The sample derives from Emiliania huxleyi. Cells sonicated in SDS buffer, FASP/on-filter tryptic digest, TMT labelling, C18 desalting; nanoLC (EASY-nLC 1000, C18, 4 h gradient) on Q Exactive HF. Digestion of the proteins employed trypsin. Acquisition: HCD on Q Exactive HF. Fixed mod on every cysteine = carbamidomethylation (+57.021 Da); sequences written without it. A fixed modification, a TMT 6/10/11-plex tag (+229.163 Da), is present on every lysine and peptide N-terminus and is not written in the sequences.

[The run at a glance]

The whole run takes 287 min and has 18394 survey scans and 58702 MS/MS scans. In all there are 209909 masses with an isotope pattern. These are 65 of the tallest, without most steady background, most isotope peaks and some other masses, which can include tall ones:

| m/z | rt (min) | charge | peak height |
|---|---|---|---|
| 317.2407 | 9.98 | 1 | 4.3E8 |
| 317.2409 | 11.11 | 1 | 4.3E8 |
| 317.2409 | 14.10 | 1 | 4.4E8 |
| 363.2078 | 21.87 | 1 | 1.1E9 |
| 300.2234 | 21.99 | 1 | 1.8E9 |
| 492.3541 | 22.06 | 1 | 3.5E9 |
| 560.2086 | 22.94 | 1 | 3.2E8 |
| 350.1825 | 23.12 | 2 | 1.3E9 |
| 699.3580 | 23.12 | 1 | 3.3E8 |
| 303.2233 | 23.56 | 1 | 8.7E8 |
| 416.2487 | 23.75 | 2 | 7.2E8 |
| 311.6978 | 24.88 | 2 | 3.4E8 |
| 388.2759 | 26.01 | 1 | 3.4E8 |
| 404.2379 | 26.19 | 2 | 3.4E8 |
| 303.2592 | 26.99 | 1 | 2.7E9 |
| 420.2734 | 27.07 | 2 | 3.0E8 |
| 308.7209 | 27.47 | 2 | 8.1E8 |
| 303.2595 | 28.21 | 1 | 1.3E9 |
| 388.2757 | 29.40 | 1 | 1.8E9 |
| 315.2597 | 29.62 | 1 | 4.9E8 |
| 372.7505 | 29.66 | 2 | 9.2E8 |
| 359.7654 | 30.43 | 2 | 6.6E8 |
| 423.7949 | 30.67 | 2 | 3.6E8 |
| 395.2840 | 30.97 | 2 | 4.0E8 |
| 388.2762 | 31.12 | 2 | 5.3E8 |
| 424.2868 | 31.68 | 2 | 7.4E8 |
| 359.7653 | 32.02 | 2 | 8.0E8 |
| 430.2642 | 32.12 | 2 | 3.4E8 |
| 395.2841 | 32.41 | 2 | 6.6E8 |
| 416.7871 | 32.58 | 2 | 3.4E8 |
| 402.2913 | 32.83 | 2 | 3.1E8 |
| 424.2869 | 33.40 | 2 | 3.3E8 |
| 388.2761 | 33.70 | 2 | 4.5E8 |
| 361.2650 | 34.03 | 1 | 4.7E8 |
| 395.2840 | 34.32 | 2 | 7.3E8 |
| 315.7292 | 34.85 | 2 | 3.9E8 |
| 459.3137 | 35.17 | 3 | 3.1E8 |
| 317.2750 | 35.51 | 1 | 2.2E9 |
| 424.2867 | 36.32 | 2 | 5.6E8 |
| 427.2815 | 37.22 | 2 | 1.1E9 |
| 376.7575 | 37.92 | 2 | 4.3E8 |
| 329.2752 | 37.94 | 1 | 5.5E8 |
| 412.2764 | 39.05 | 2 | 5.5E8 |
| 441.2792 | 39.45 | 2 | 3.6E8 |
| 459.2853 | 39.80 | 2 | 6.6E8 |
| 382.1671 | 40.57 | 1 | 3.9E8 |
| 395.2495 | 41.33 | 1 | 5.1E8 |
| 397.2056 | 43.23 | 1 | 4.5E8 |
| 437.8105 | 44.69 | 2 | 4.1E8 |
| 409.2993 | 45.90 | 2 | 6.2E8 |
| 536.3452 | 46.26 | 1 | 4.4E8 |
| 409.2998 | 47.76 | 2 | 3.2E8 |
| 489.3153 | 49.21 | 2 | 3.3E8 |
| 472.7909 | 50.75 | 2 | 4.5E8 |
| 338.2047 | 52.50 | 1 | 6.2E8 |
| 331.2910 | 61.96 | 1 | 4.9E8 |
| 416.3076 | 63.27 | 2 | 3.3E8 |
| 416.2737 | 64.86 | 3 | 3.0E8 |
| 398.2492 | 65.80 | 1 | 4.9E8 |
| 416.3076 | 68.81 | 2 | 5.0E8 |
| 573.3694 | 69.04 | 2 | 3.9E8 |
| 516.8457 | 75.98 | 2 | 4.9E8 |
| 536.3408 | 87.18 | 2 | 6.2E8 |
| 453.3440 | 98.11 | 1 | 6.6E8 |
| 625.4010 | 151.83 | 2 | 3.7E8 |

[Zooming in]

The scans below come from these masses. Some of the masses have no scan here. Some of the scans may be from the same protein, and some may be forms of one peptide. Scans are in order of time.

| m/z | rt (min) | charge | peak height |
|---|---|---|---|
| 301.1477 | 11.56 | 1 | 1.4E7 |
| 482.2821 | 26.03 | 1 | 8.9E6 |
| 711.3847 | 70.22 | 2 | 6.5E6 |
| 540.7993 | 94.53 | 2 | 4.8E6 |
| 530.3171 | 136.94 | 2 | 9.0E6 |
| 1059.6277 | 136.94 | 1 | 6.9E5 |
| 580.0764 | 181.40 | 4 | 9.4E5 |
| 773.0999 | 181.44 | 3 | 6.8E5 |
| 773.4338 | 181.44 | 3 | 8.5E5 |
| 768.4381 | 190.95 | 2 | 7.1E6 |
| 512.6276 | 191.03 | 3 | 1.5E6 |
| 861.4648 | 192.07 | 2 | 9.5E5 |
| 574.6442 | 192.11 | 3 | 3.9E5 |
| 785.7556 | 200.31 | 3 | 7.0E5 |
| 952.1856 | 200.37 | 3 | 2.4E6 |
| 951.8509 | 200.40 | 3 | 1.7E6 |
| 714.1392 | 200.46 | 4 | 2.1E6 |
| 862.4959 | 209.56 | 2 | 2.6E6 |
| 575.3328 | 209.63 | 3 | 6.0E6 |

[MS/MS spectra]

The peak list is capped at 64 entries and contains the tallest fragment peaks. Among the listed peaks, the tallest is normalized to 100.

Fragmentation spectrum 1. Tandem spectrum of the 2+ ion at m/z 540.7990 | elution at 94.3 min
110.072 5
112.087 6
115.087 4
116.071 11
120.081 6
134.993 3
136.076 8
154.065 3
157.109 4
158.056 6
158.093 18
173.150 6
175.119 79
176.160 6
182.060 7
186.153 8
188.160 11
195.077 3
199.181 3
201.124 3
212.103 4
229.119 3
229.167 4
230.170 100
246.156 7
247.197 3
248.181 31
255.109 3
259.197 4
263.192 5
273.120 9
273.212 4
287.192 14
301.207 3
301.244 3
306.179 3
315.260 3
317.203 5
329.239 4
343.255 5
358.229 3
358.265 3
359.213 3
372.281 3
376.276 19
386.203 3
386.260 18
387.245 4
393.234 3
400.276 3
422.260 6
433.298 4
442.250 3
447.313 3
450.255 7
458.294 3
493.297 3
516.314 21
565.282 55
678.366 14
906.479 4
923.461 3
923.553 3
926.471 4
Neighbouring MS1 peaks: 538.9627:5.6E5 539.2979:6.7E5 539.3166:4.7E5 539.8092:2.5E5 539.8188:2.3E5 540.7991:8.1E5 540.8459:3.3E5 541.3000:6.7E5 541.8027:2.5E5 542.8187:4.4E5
Best hit: GYDLLDR (0.95)
Source protein: Malonyl-CoA:ACP transacylase (MAT) domain-containing protein (EHUX00137_LOCUS34223, A0A7S3TAI4)
Annotation:
mz,ion
175.119,y1
516.314,y4
287.192,b1
450.255,b2
565.282,b3
678.366,b4
906.479,b6
157.109,y1-H2O
158.093,y1-NH3
273.120,y2-NH3
386.203,y3-NH3
259.197,a1
422.260,a2
112.087,imm. R-NH3
136.076,imm. Y
230.170,cleaved tag

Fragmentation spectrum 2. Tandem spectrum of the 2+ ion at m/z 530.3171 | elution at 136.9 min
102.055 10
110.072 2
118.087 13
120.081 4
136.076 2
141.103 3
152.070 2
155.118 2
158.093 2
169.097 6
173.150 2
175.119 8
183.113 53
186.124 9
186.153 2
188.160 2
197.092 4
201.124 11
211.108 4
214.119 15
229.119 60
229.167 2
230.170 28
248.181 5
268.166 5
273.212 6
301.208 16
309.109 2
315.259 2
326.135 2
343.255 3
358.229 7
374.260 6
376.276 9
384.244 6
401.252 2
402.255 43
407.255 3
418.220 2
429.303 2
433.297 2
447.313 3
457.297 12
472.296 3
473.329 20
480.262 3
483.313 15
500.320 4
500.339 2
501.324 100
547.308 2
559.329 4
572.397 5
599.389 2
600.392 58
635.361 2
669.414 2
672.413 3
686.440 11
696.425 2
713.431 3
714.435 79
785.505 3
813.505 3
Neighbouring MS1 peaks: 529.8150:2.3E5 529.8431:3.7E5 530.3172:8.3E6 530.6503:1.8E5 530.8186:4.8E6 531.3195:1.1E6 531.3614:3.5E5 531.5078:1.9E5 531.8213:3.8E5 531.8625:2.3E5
Best hit: ATVVNVEV (0.95)
Source protein: Malonyl-CoA:ACP transacylase (MAT) domain-containing protein (EHUX00137_LOCUS34223, A0A7S3TAI4)
Annotation:
mz,ion
118.087,y1
301.208,b1
402.255,b2
501.324,b3
600.392,b4
714.435,b5
813.505,b6
229.119,y2-H2O
384.244,b2-H2O
483.313,b3-H2O
696.425,b5-H2O
273.212,a1
374.260,a2
473.329,a3
572.397,a4
686.440,a5
785.505,a6
183.113,int TV-H2O
186.124,int VN-CO
201.124,int TV
214.119,int VN
102.055,imm. E
230.170,cleaved tag

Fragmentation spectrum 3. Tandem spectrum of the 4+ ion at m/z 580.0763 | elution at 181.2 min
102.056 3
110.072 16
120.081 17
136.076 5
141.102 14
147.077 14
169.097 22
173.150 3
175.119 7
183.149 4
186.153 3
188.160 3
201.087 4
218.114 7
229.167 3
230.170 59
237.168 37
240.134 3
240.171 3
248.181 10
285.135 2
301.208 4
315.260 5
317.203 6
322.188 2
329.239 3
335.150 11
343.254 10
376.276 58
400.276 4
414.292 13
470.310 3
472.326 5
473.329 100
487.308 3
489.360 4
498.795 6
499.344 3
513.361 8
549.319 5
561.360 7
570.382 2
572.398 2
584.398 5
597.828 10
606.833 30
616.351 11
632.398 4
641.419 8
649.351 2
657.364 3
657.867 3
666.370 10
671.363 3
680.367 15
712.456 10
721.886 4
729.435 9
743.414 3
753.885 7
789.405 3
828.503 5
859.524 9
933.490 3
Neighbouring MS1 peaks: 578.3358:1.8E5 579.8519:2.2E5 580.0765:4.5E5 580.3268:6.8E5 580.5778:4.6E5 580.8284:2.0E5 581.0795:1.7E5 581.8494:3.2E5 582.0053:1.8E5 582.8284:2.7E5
Best hit: LAVAGAFHTDFM[+15.9949]APAVPK (0.99)
Source protein: Malonyl-CoA:ACP transacylase (MAT) domain-containing protein (EHUX00137_LOCUS34223, A0A7S3TAI4)
Annotation:
mz,ion
376.276,y1
473.329,y2
237.168,y2++
572.398,y3
343.254,b1
414.292,b2
513.361,b3
584.398,b4
641.419,b5
712.456,b6
859.524,b7
498.795,b8++
549.319,b9++
606.833,b10++
680.367,b11++
753.885,b12++
789.405,b13++
597.828,b10-H2O++
671.363,b11-H2O++
315.260,a1
141.102,int AP-CO
169.097,int AP
240.134,int APA
285.135,int FH
110.072,imm. H
120.081,imm. F
230.170,cleaved tag

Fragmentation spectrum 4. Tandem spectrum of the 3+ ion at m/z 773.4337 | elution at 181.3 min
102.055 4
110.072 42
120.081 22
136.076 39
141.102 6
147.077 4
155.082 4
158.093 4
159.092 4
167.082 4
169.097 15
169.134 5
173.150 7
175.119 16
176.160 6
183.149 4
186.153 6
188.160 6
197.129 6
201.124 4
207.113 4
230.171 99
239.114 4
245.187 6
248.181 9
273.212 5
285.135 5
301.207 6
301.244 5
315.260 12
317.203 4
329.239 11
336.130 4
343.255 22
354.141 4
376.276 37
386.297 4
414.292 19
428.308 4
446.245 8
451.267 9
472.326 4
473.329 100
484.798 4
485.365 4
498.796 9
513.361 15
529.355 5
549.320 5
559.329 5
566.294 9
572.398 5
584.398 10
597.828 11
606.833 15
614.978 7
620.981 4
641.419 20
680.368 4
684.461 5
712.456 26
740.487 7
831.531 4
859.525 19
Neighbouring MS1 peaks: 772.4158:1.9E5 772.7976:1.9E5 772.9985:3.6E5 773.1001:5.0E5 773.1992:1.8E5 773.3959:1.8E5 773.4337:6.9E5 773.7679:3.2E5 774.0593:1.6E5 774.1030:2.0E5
Best hit: LAVAGAFHTDFM[+15.9949]APAVPK isolated at M+1 (0.99)
Source protein: Malonyl-CoA:ACP transacylase (MAT) domain-containing protein (EHUX00137_LOCUS34223, A0A7S3TAI4)
Annotation:
mz,ion
376.276,y1
473.329,y2
572.398,y3
740.487,y5
343.255,b1
414.292,b2
513.361,b3
584.398,b4
641.419,b5
712.456,b6
859.525,b7
498.796,b8++
549.320,b9++
606.833,b10++
680.368,b11++
597.828,b10-H2O++
315.260,a1
386.297,a2
485.365,a3
684.461,a6
831.531,a7
141.102,int AP-CO
169.097,int AP
169.134,int VP-CO
197.129,int VP
239.114,int HT
285.135,int FH
336.130,int HTD-H2O
354.141,int HTD
110.072,imm. H
120.081,imm. F
230.171,cleaved tag

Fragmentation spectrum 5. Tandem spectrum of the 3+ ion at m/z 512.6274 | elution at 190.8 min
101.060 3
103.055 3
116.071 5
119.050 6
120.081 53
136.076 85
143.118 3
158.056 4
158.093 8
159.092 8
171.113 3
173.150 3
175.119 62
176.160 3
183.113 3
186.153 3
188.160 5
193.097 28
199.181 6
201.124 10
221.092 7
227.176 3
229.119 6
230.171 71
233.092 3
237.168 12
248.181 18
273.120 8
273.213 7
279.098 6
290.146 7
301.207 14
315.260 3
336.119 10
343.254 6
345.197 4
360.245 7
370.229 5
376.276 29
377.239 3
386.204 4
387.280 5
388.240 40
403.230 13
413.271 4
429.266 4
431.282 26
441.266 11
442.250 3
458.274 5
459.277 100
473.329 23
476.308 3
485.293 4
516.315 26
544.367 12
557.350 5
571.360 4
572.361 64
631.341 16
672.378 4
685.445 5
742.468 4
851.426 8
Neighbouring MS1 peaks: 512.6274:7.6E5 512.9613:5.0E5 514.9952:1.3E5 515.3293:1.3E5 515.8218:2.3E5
Compared with scan 1, the neutral mass is about 455.28 Da heavier. Recurring here: scan 1's y1 and y4. Shifted by that mass: that scan's b1 to 742.468 (b6 here).
Best hit: ASAILGYDLLDR (0.99)
Source protein: Malonyl-CoA:ACP transacylase (MAT) domain-containing protein (EHUX00137_LOCUS34223, A0A7S3TAI4)
Annotation:
mz,ion
175.119,y1
290.146,y2
403.230,y3
516.315,y4
631.341,y5
851.426,y7
301.207,b1
388.240,b2
459.277,b3
572.361,b4
685.445,b5
742.468,b6
158.093,y1-NH3
273.120,y2-NH3
386.204,y3-NH3
370.229,b2-H2O
441.266,b3-H2O
273.213,a1
360.245,a2
431.282,a3
544.367,a4
143.118,int LG-CO
171.113,int LG
193.097,int GY-CO
199.181,int IL-CO
201.124,int DL-CO
221.092,int GY
227.176,int IL
229.119,int DL
279.098,int YD
336.119,int GYD
136.076,imm. Y
230.171,cleaved tag

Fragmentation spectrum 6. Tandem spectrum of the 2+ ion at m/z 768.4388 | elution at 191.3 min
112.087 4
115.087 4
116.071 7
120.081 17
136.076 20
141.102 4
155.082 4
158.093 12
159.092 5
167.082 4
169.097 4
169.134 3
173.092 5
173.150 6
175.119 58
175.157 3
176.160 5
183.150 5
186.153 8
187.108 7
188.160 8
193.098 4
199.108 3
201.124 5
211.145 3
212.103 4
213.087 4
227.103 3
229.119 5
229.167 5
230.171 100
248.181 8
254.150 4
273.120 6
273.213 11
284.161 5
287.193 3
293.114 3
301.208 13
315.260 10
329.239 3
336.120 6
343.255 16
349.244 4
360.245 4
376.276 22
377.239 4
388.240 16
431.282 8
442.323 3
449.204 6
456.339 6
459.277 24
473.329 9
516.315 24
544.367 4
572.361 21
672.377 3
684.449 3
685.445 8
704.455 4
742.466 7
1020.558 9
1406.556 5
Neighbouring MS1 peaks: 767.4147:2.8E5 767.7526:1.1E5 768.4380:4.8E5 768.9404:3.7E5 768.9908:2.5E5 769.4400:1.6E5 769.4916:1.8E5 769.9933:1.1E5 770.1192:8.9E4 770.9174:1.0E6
Same neutral mass as scan 5, at another charge and at about the same time. Shared peaks include scan 5's b1, b2, b3, b4, b5, b6, y1 and y4.
Best hit: ASAILGYDLLDR (0.99)
Source protein: Malonyl-CoA:ACP transacylase (MAT) domain-containing protein (EHUX00137_LOCUS34223, A0A7S3TAI4)
Annotation:
mz,ion
175.119,y1
516.315,y4
301.208,b1
388.240,b2
459.277,b3
572.361,b4
685.445,b5
742.466,b6
1020.558,b8
158.093,y1-NH3
273.120,y2-NH3
273.213,a1
360.245,a2
431.282,a3
544.367,a4
336.120,int GYD
449.204,int LGYD
112.087,imm. R-NH3
136.076,imm. Y
230.171,cleaved tag

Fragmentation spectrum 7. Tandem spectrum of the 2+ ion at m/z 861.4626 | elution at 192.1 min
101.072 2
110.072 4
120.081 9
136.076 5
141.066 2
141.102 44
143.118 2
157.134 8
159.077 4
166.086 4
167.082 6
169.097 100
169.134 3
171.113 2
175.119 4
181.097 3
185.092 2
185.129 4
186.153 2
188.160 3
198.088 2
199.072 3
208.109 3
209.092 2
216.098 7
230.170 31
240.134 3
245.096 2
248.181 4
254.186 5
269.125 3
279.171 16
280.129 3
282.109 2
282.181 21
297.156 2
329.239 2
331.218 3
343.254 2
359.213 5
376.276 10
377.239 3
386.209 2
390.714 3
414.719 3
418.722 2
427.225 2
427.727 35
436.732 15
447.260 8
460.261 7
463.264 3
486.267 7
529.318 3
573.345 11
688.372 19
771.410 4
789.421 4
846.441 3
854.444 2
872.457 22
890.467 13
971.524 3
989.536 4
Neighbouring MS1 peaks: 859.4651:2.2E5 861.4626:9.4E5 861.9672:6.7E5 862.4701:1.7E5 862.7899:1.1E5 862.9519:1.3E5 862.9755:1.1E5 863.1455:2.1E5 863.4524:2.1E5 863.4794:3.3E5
Best hit: ETLDTTVASQPAIF (0.99)
Source protein: Malonyl-CoA:ACP transacylase (MAT) domain-containing protein (EHUX00137_LOCUS34223, A0A7S3TAI4)
Annotation:
mz,ion
166.086,y1
279.171,y2
447.260,y4
359.213,b1
460.261,b2
573.345,b3
688.372,b4
789.421,b5
890.467,b6
989.536,b7
771.410,b5-H2O
872.457,b6-H2O
971.524,b7-H2O
331.218,a1
282.181,int PAI
297.156,int QPA
101.072,imm. Q
120.081,imm. F
230.170,cleaved tag

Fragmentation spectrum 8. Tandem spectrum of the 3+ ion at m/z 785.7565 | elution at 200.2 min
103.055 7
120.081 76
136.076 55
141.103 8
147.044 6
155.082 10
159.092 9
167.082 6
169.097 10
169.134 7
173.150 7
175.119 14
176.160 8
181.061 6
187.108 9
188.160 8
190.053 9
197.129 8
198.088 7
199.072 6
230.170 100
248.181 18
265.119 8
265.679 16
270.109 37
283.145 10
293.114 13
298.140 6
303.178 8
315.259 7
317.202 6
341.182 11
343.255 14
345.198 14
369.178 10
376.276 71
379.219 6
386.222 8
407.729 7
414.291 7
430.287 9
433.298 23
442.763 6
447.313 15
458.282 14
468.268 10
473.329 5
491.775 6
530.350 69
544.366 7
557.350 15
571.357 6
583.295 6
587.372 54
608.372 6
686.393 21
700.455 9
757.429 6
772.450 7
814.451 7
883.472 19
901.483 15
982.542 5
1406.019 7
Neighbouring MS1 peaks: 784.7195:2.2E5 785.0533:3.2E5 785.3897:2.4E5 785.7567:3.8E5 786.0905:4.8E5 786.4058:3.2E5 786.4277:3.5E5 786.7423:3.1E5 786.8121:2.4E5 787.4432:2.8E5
Best hit: DLVEAGSVESFYELGPGK (0.99)
Source protein: Malonyl-CoA:ACP transacylase (MAT) domain-containing protein (EHUX00137_LOCUS34223, A0A7S3TAI4)
Annotation:
mz,ion
376.276,y1
433.298,y2
530.350,y3
265.679,y3++
587.372,y4
700.455,y5
345.198,b1
458.282,b2
557.350,b3
686.393,b4
757.429,b5
814.451,b6
901.483,b7
883.472,b7-H2O
982.542,b8-H2O
317.202,a1
430.287,a2
155.082,int GP
169.097,int SV-H2O
187.108,int SV
265.119,int YE-CO
293.114,int YE
120.081,imm. F
136.076,imm. Y
230.170,cleaved tag

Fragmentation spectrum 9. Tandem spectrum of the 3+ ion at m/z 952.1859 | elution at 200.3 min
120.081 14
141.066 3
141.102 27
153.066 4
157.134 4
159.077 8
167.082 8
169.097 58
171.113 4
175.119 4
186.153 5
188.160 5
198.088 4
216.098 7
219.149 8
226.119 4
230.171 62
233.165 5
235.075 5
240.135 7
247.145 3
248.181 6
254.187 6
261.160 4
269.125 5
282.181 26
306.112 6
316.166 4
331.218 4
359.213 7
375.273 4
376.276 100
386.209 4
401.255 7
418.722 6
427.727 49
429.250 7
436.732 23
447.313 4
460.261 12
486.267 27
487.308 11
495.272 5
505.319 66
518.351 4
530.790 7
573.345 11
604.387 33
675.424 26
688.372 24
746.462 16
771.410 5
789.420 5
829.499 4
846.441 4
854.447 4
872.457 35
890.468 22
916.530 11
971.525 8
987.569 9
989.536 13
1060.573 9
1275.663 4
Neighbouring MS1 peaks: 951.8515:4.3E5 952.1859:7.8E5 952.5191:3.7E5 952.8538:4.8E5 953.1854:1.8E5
Best hit: ETLDTTVASQPAIFVASM[+15.9949]AAVEK isolated at M+1 (0.98)
Source protein: Malonyl-CoA:ACP transacylase (MAT) domain-containing protein (EHUX00137_LOCUS34223, A0A7S3TAI4)
Annotation:
mz,ion
376.276,y1
505.319,y2
604.387,y3
675.424,y4
746.462,y5
359.213,b1
460.261,b2
573.345,b3
688.372,b4
789.420,b5
890.468,b6
989.536,b7
1060.573,b8
1275.663,b10
487.308,y2-H2O
829.499,y6-CH4SO
916.530,y7-CH4SO
987.569,y8-CH4SO
771.410,b5-H2O
872.457,b6-H2O
971.525,b7-H2O
331.218,a1
141.066,int AS-H2O
141.102,int PA-CO
159.077,int AS
169.097,int PA
171.113,int VA
198.088,int SQ-H2O
216.098,int SQ
219.149,int FV-CO
226.119,int QP
233.165,int IF-CO
235.075,int SM[+15.9949]
247.145,int FV
261.160,int IF
282.181,int PAI
306.112,int ASM[+15.9949]
429.250,int PAIF
120.081,imm. F
230.171,cleaved tag

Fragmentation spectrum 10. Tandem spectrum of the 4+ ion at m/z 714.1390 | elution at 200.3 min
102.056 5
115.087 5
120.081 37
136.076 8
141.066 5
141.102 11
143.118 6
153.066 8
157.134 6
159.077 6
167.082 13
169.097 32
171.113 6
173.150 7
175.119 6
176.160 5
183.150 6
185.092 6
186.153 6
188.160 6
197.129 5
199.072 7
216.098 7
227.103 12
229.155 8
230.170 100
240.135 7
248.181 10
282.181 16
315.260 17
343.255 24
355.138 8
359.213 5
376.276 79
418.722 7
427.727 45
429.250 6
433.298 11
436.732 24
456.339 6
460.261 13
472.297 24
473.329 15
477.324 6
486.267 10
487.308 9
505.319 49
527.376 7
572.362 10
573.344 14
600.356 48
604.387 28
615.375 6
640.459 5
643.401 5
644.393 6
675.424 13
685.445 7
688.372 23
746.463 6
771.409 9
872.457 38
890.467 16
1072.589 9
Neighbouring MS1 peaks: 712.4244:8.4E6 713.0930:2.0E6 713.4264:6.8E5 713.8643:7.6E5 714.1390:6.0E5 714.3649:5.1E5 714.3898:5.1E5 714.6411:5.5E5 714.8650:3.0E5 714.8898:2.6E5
Against scan 7, this peptide measures about 1131.62 Da heavier. Shared peaks include scan 7's b1, b2, b3, b4 and b6.
Best hit: ETLDTTVASQPAIFVASM[+15.9949]AAVEK (0.90)
Source protein: Malonyl-CoA:ACP transacylase (MAT) domain-containing protein (EHUX00137_LOCUS34223, A0A7S3TAI4)
Annotation:
mz,ion
376.276,y1
505.319,y2
604.387,y3
675.424,y4
746.463,y5
359.213,b1
460.261,b2
573.344,b3
688.372,b4
890.467,b6
487.308,y2-H2O
771.409,b5-H2O
872.457,b6-H2O
282.181,int PAI
429.250,int PAIF
102.056,imm. E
120.081,imm. F
230.170,cleaved tag

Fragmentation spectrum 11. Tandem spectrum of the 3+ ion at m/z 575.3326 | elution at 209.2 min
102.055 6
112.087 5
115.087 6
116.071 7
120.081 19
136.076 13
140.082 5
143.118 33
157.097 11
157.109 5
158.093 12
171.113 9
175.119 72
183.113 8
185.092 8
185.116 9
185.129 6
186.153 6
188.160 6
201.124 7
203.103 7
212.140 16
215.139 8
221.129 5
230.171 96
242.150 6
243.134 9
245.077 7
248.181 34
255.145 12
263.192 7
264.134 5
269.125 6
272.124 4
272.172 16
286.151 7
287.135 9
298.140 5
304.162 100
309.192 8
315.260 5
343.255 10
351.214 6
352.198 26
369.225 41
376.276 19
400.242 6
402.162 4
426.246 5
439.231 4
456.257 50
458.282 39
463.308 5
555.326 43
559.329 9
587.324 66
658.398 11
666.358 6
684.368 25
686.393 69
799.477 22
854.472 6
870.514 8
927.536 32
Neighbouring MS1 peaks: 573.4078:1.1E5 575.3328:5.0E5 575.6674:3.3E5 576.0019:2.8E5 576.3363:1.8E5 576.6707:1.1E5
Best hit: LDEVLAGIEVSPPR (0.99)
Source protein: Malonyl-CoA:ACP transacylase (MAT) domain-containing protein (EHUX00137_LOCUS34223, A0A7S3TAI4)
Annotation:
mz,ion
175.119,y1
272.172,y2
369.225,y3
185.116,y3++
456.257,y4
555.326,y5
684.368,y6
854.472,y8
343.255,b1
458.282,b2
587.324,b3
686.393,b4
799.477,b5
870.514,b6
927.536,b7
157.109,y1-H2O
158.093,y1-NH3
255.145,y2-NH3
351.214,y3-H2O
352.198,y3-NH3
439.231,y4-NH3
666.358,y6-H2O
315.260,a1
559.329,a3
658.398,a4
143.118,int GI-CO
157.097,int SP-CO
171.113,int GI
185.092,int SP
185.129,int LA
215.139,int IE-CO
242.150,int LAG
243.134,int IE
245.077,int DE
102.055,imm. E
112.087,imm. R-NH3
230.171,cleaved tag

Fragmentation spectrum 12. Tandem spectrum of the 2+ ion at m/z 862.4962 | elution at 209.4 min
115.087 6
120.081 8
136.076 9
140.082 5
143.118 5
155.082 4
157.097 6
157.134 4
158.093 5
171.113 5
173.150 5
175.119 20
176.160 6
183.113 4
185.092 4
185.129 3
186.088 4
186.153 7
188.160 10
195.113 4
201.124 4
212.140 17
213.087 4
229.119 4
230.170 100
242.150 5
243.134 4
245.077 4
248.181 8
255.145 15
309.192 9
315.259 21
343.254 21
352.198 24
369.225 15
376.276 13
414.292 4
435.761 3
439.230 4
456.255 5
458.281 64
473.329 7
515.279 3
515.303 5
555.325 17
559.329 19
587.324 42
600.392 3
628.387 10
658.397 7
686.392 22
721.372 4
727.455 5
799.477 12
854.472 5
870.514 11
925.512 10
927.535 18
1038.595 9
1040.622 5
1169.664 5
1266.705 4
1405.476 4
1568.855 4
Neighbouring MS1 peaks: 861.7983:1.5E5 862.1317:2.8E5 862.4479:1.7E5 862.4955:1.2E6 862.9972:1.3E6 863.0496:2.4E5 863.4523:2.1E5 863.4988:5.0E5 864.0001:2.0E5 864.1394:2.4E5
The same neutral mass as scan 11, at another charge and at about the same time. The peaks in common include scan 11's b5, b6, b7, y1, y3, y4, y5 and y8.
Best hit: LDEVLAGIEVSPPR (0.99)
Source protein: Malonyl-CoA:ACP transacylase (MAT) domain-containing protein (EHUX00137_LOCUS34223, A0A7S3TAI4)
Annotation:
mz,ion
175.119,y1
369.225,y3
456.255,y4
555.325,y5
854.472,y8
925.512,y9
1038.595,y10
1266.705,y12
343.254,b1
458.281,b2
587.324,b3
686.392,b4
799.477,b5
870.514,b6
927.535,b7
1040.622,b8
1169.664,b9
158.093,y1-NH3
255.145,y2-NH3
352.198,y3-NH3
439.230,y4-NH3
315.259,a1
559.329,a3
658.397,a4
143.118,int GI-CO
157.097,int SP-CO
157.134,int LA-CO
171.113,int GI
185.092,int SP
185.129,int LA
195.113,int PP
201.124,int EV-CO
229.119,int EV
242.150,int LAG
243.134,int IE
245.077,int DE
230.170,cleaved tag

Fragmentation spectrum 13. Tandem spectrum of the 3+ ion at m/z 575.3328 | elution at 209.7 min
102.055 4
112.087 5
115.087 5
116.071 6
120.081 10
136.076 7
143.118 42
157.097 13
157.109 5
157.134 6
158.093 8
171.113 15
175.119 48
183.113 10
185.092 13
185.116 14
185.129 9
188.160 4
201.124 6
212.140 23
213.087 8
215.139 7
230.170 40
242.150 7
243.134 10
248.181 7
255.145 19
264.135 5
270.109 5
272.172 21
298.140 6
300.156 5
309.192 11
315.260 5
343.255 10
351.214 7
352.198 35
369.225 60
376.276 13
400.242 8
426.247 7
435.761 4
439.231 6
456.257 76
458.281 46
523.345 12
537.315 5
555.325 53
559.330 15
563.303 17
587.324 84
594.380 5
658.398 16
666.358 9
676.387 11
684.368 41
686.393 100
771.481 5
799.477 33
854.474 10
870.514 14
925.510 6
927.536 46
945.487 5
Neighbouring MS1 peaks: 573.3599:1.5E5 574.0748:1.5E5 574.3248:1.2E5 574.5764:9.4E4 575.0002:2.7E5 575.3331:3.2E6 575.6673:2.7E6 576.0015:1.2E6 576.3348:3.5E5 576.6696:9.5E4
Same precursor as scan 11. The peaks in common include that scan's y1, y2, y3, y3++, y4, y5, y6 and y8.
Best hit: LDEVLAGIEVSPPR (0.99)
Source protein: Malonyl-CoA:ACP transacylase (MAT) domain-containing protein (EHUX00137_LOCUS34223, A0A7S3TAI4)
Annotation:
mz,ion
175.119,y1
272.172,y2
369.225,y3
185.116,y3++
456.257,y4
555.325,y5
684.368,y6
854.474,y8
925.510,y9
343.255,b1
458.281,b2
587.324,b3
686.393,b4
799.477,b5
870.514,b6
927.536,b7
157.109,y1-H2O
158.093,y1-NH3
255.145,y2-NH3
351.214,y3-H2O
352.198,y3-NH3
439.231,y4-NH3
537.315,y5-H2O
666.358,y6-H2O
315.260,a1
559.330,a3
658.398,a4
771.481,a5
143.118,int GI-CO
157.097,int SP-CO
157.134,int LA-CO
171.113,int GI
185.092,int SP
185.129,int LA
215.139,int IE-CO
242.150,int LAG
243.134,int IE
300.156,int GIE
102.055,imm. E
112.087,imm. R-NH3
230.170,cleaved tag

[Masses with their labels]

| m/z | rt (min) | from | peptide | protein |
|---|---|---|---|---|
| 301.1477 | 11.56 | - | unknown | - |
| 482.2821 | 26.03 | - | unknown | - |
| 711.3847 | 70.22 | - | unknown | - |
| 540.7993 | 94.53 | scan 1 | GYDLLDR | Malonyl-CoA:ACP transacylase (MAT) domain-containing protein (A0A7S3TAI4) |
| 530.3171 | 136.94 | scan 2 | ATVVNVEV | Malonyl-CoA:ACP transacylase (MAT) domain-containing protein (A0A7S3TAI4) |
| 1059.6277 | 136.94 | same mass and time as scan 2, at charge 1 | ATVVNVEV | Malonyl-CoA:ACP transacylase (MAT) domain-containing protein (A0A7S3TAI4) |
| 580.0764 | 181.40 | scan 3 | LAVAGAFHTDFM[+15.9949]APAVPK | Malonyl-CoA:ACP transacylase (MAT) domain-containing protein (A0A7S3TAI4) |
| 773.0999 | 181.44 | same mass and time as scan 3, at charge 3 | LAVAGAFHTDFM[+15.9949]APAVPK | Malonyl-CoA:ACP transacylase (MAT) domain-containing protein (A0A7S3TAI4) |
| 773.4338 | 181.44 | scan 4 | LAVAGAFHTDFM[+15.9949]APAVPK isolated at M+1 | Malonyl-CoA:ACP transacylase (MAT) domain-containing protein (A0A7S3TAI4) |
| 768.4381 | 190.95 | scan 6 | ASAILGYDLLDR | Malonyl-CoA:ACP transacylase (MAT) domain-containing protein (A0A7S3TAI4) |
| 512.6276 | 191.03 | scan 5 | ASAILGYDLLDR | Malonyl-CoA:ACP transacylase (MAT) domain-containing protein (A0A7S3TAI4) |
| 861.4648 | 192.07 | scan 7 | ETLDTTVASQPAIF | Malonyl-CoA:ACP transacylase (MAT) domain-containing protein (A0A7S3TAI4) |
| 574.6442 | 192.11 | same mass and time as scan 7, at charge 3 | ETLDTTVASQPAIF | Malonyl-CoA:ACP transacylase (MAT) domain-containing protein (A0A7S3TAI4) |
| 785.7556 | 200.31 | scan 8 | DLVEAGSVESFYELGPGK | Malonyl-CoA:ACP transacylase (MAT) domain-containing protein (A0A7S3TAI4) |
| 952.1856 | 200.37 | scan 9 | ETLDTTVASQPAIFVASM[+15.9949]AAVEK isolated at M+1 | Malonyl-CoA:ACP transacylase (MAT) domain-containing protein (A0A7S3TAI4) |
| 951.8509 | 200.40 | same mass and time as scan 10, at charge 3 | ETLDTTVASQPAIFVASM[+15.9949]AAVEK | Malonyl-CoA:ACP transacylase (MAT) domain-containing protein (A0A7S3TAI4) |
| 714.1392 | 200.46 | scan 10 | ETLDTTVASQPAIFVASM[+15.9949]AAVEK | Malonyl-CoA:ACP transacylase (MAT) domain-containing protein (A0A7S3TAI4) |
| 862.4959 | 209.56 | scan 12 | LDEVLAGIEVSPPR | Malonyl-CoA:ACP transacylase (MAT) domain-containing protein (A0A7S3TAI4) |
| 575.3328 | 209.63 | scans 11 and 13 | LDEVLAGIEVSPPR | Malonyl-CoA:ACP transacylase (MAT) domain-containing protein (A0A7S3TAI4) |

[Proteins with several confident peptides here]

- Scans 1, 2, 3, 4, 5, 6, 7, 8, 9, 10, 11, 12 and 13: 8 peptides of Malonyl-CoA:ACP transacylase (MAT) domain-containing protein (EHUX00137_LOCUS34223, A0A7S3TAI4). These scans cover residues 80-91, 98-120, 245-276, 314-331 and 344-351 of its 351 residues.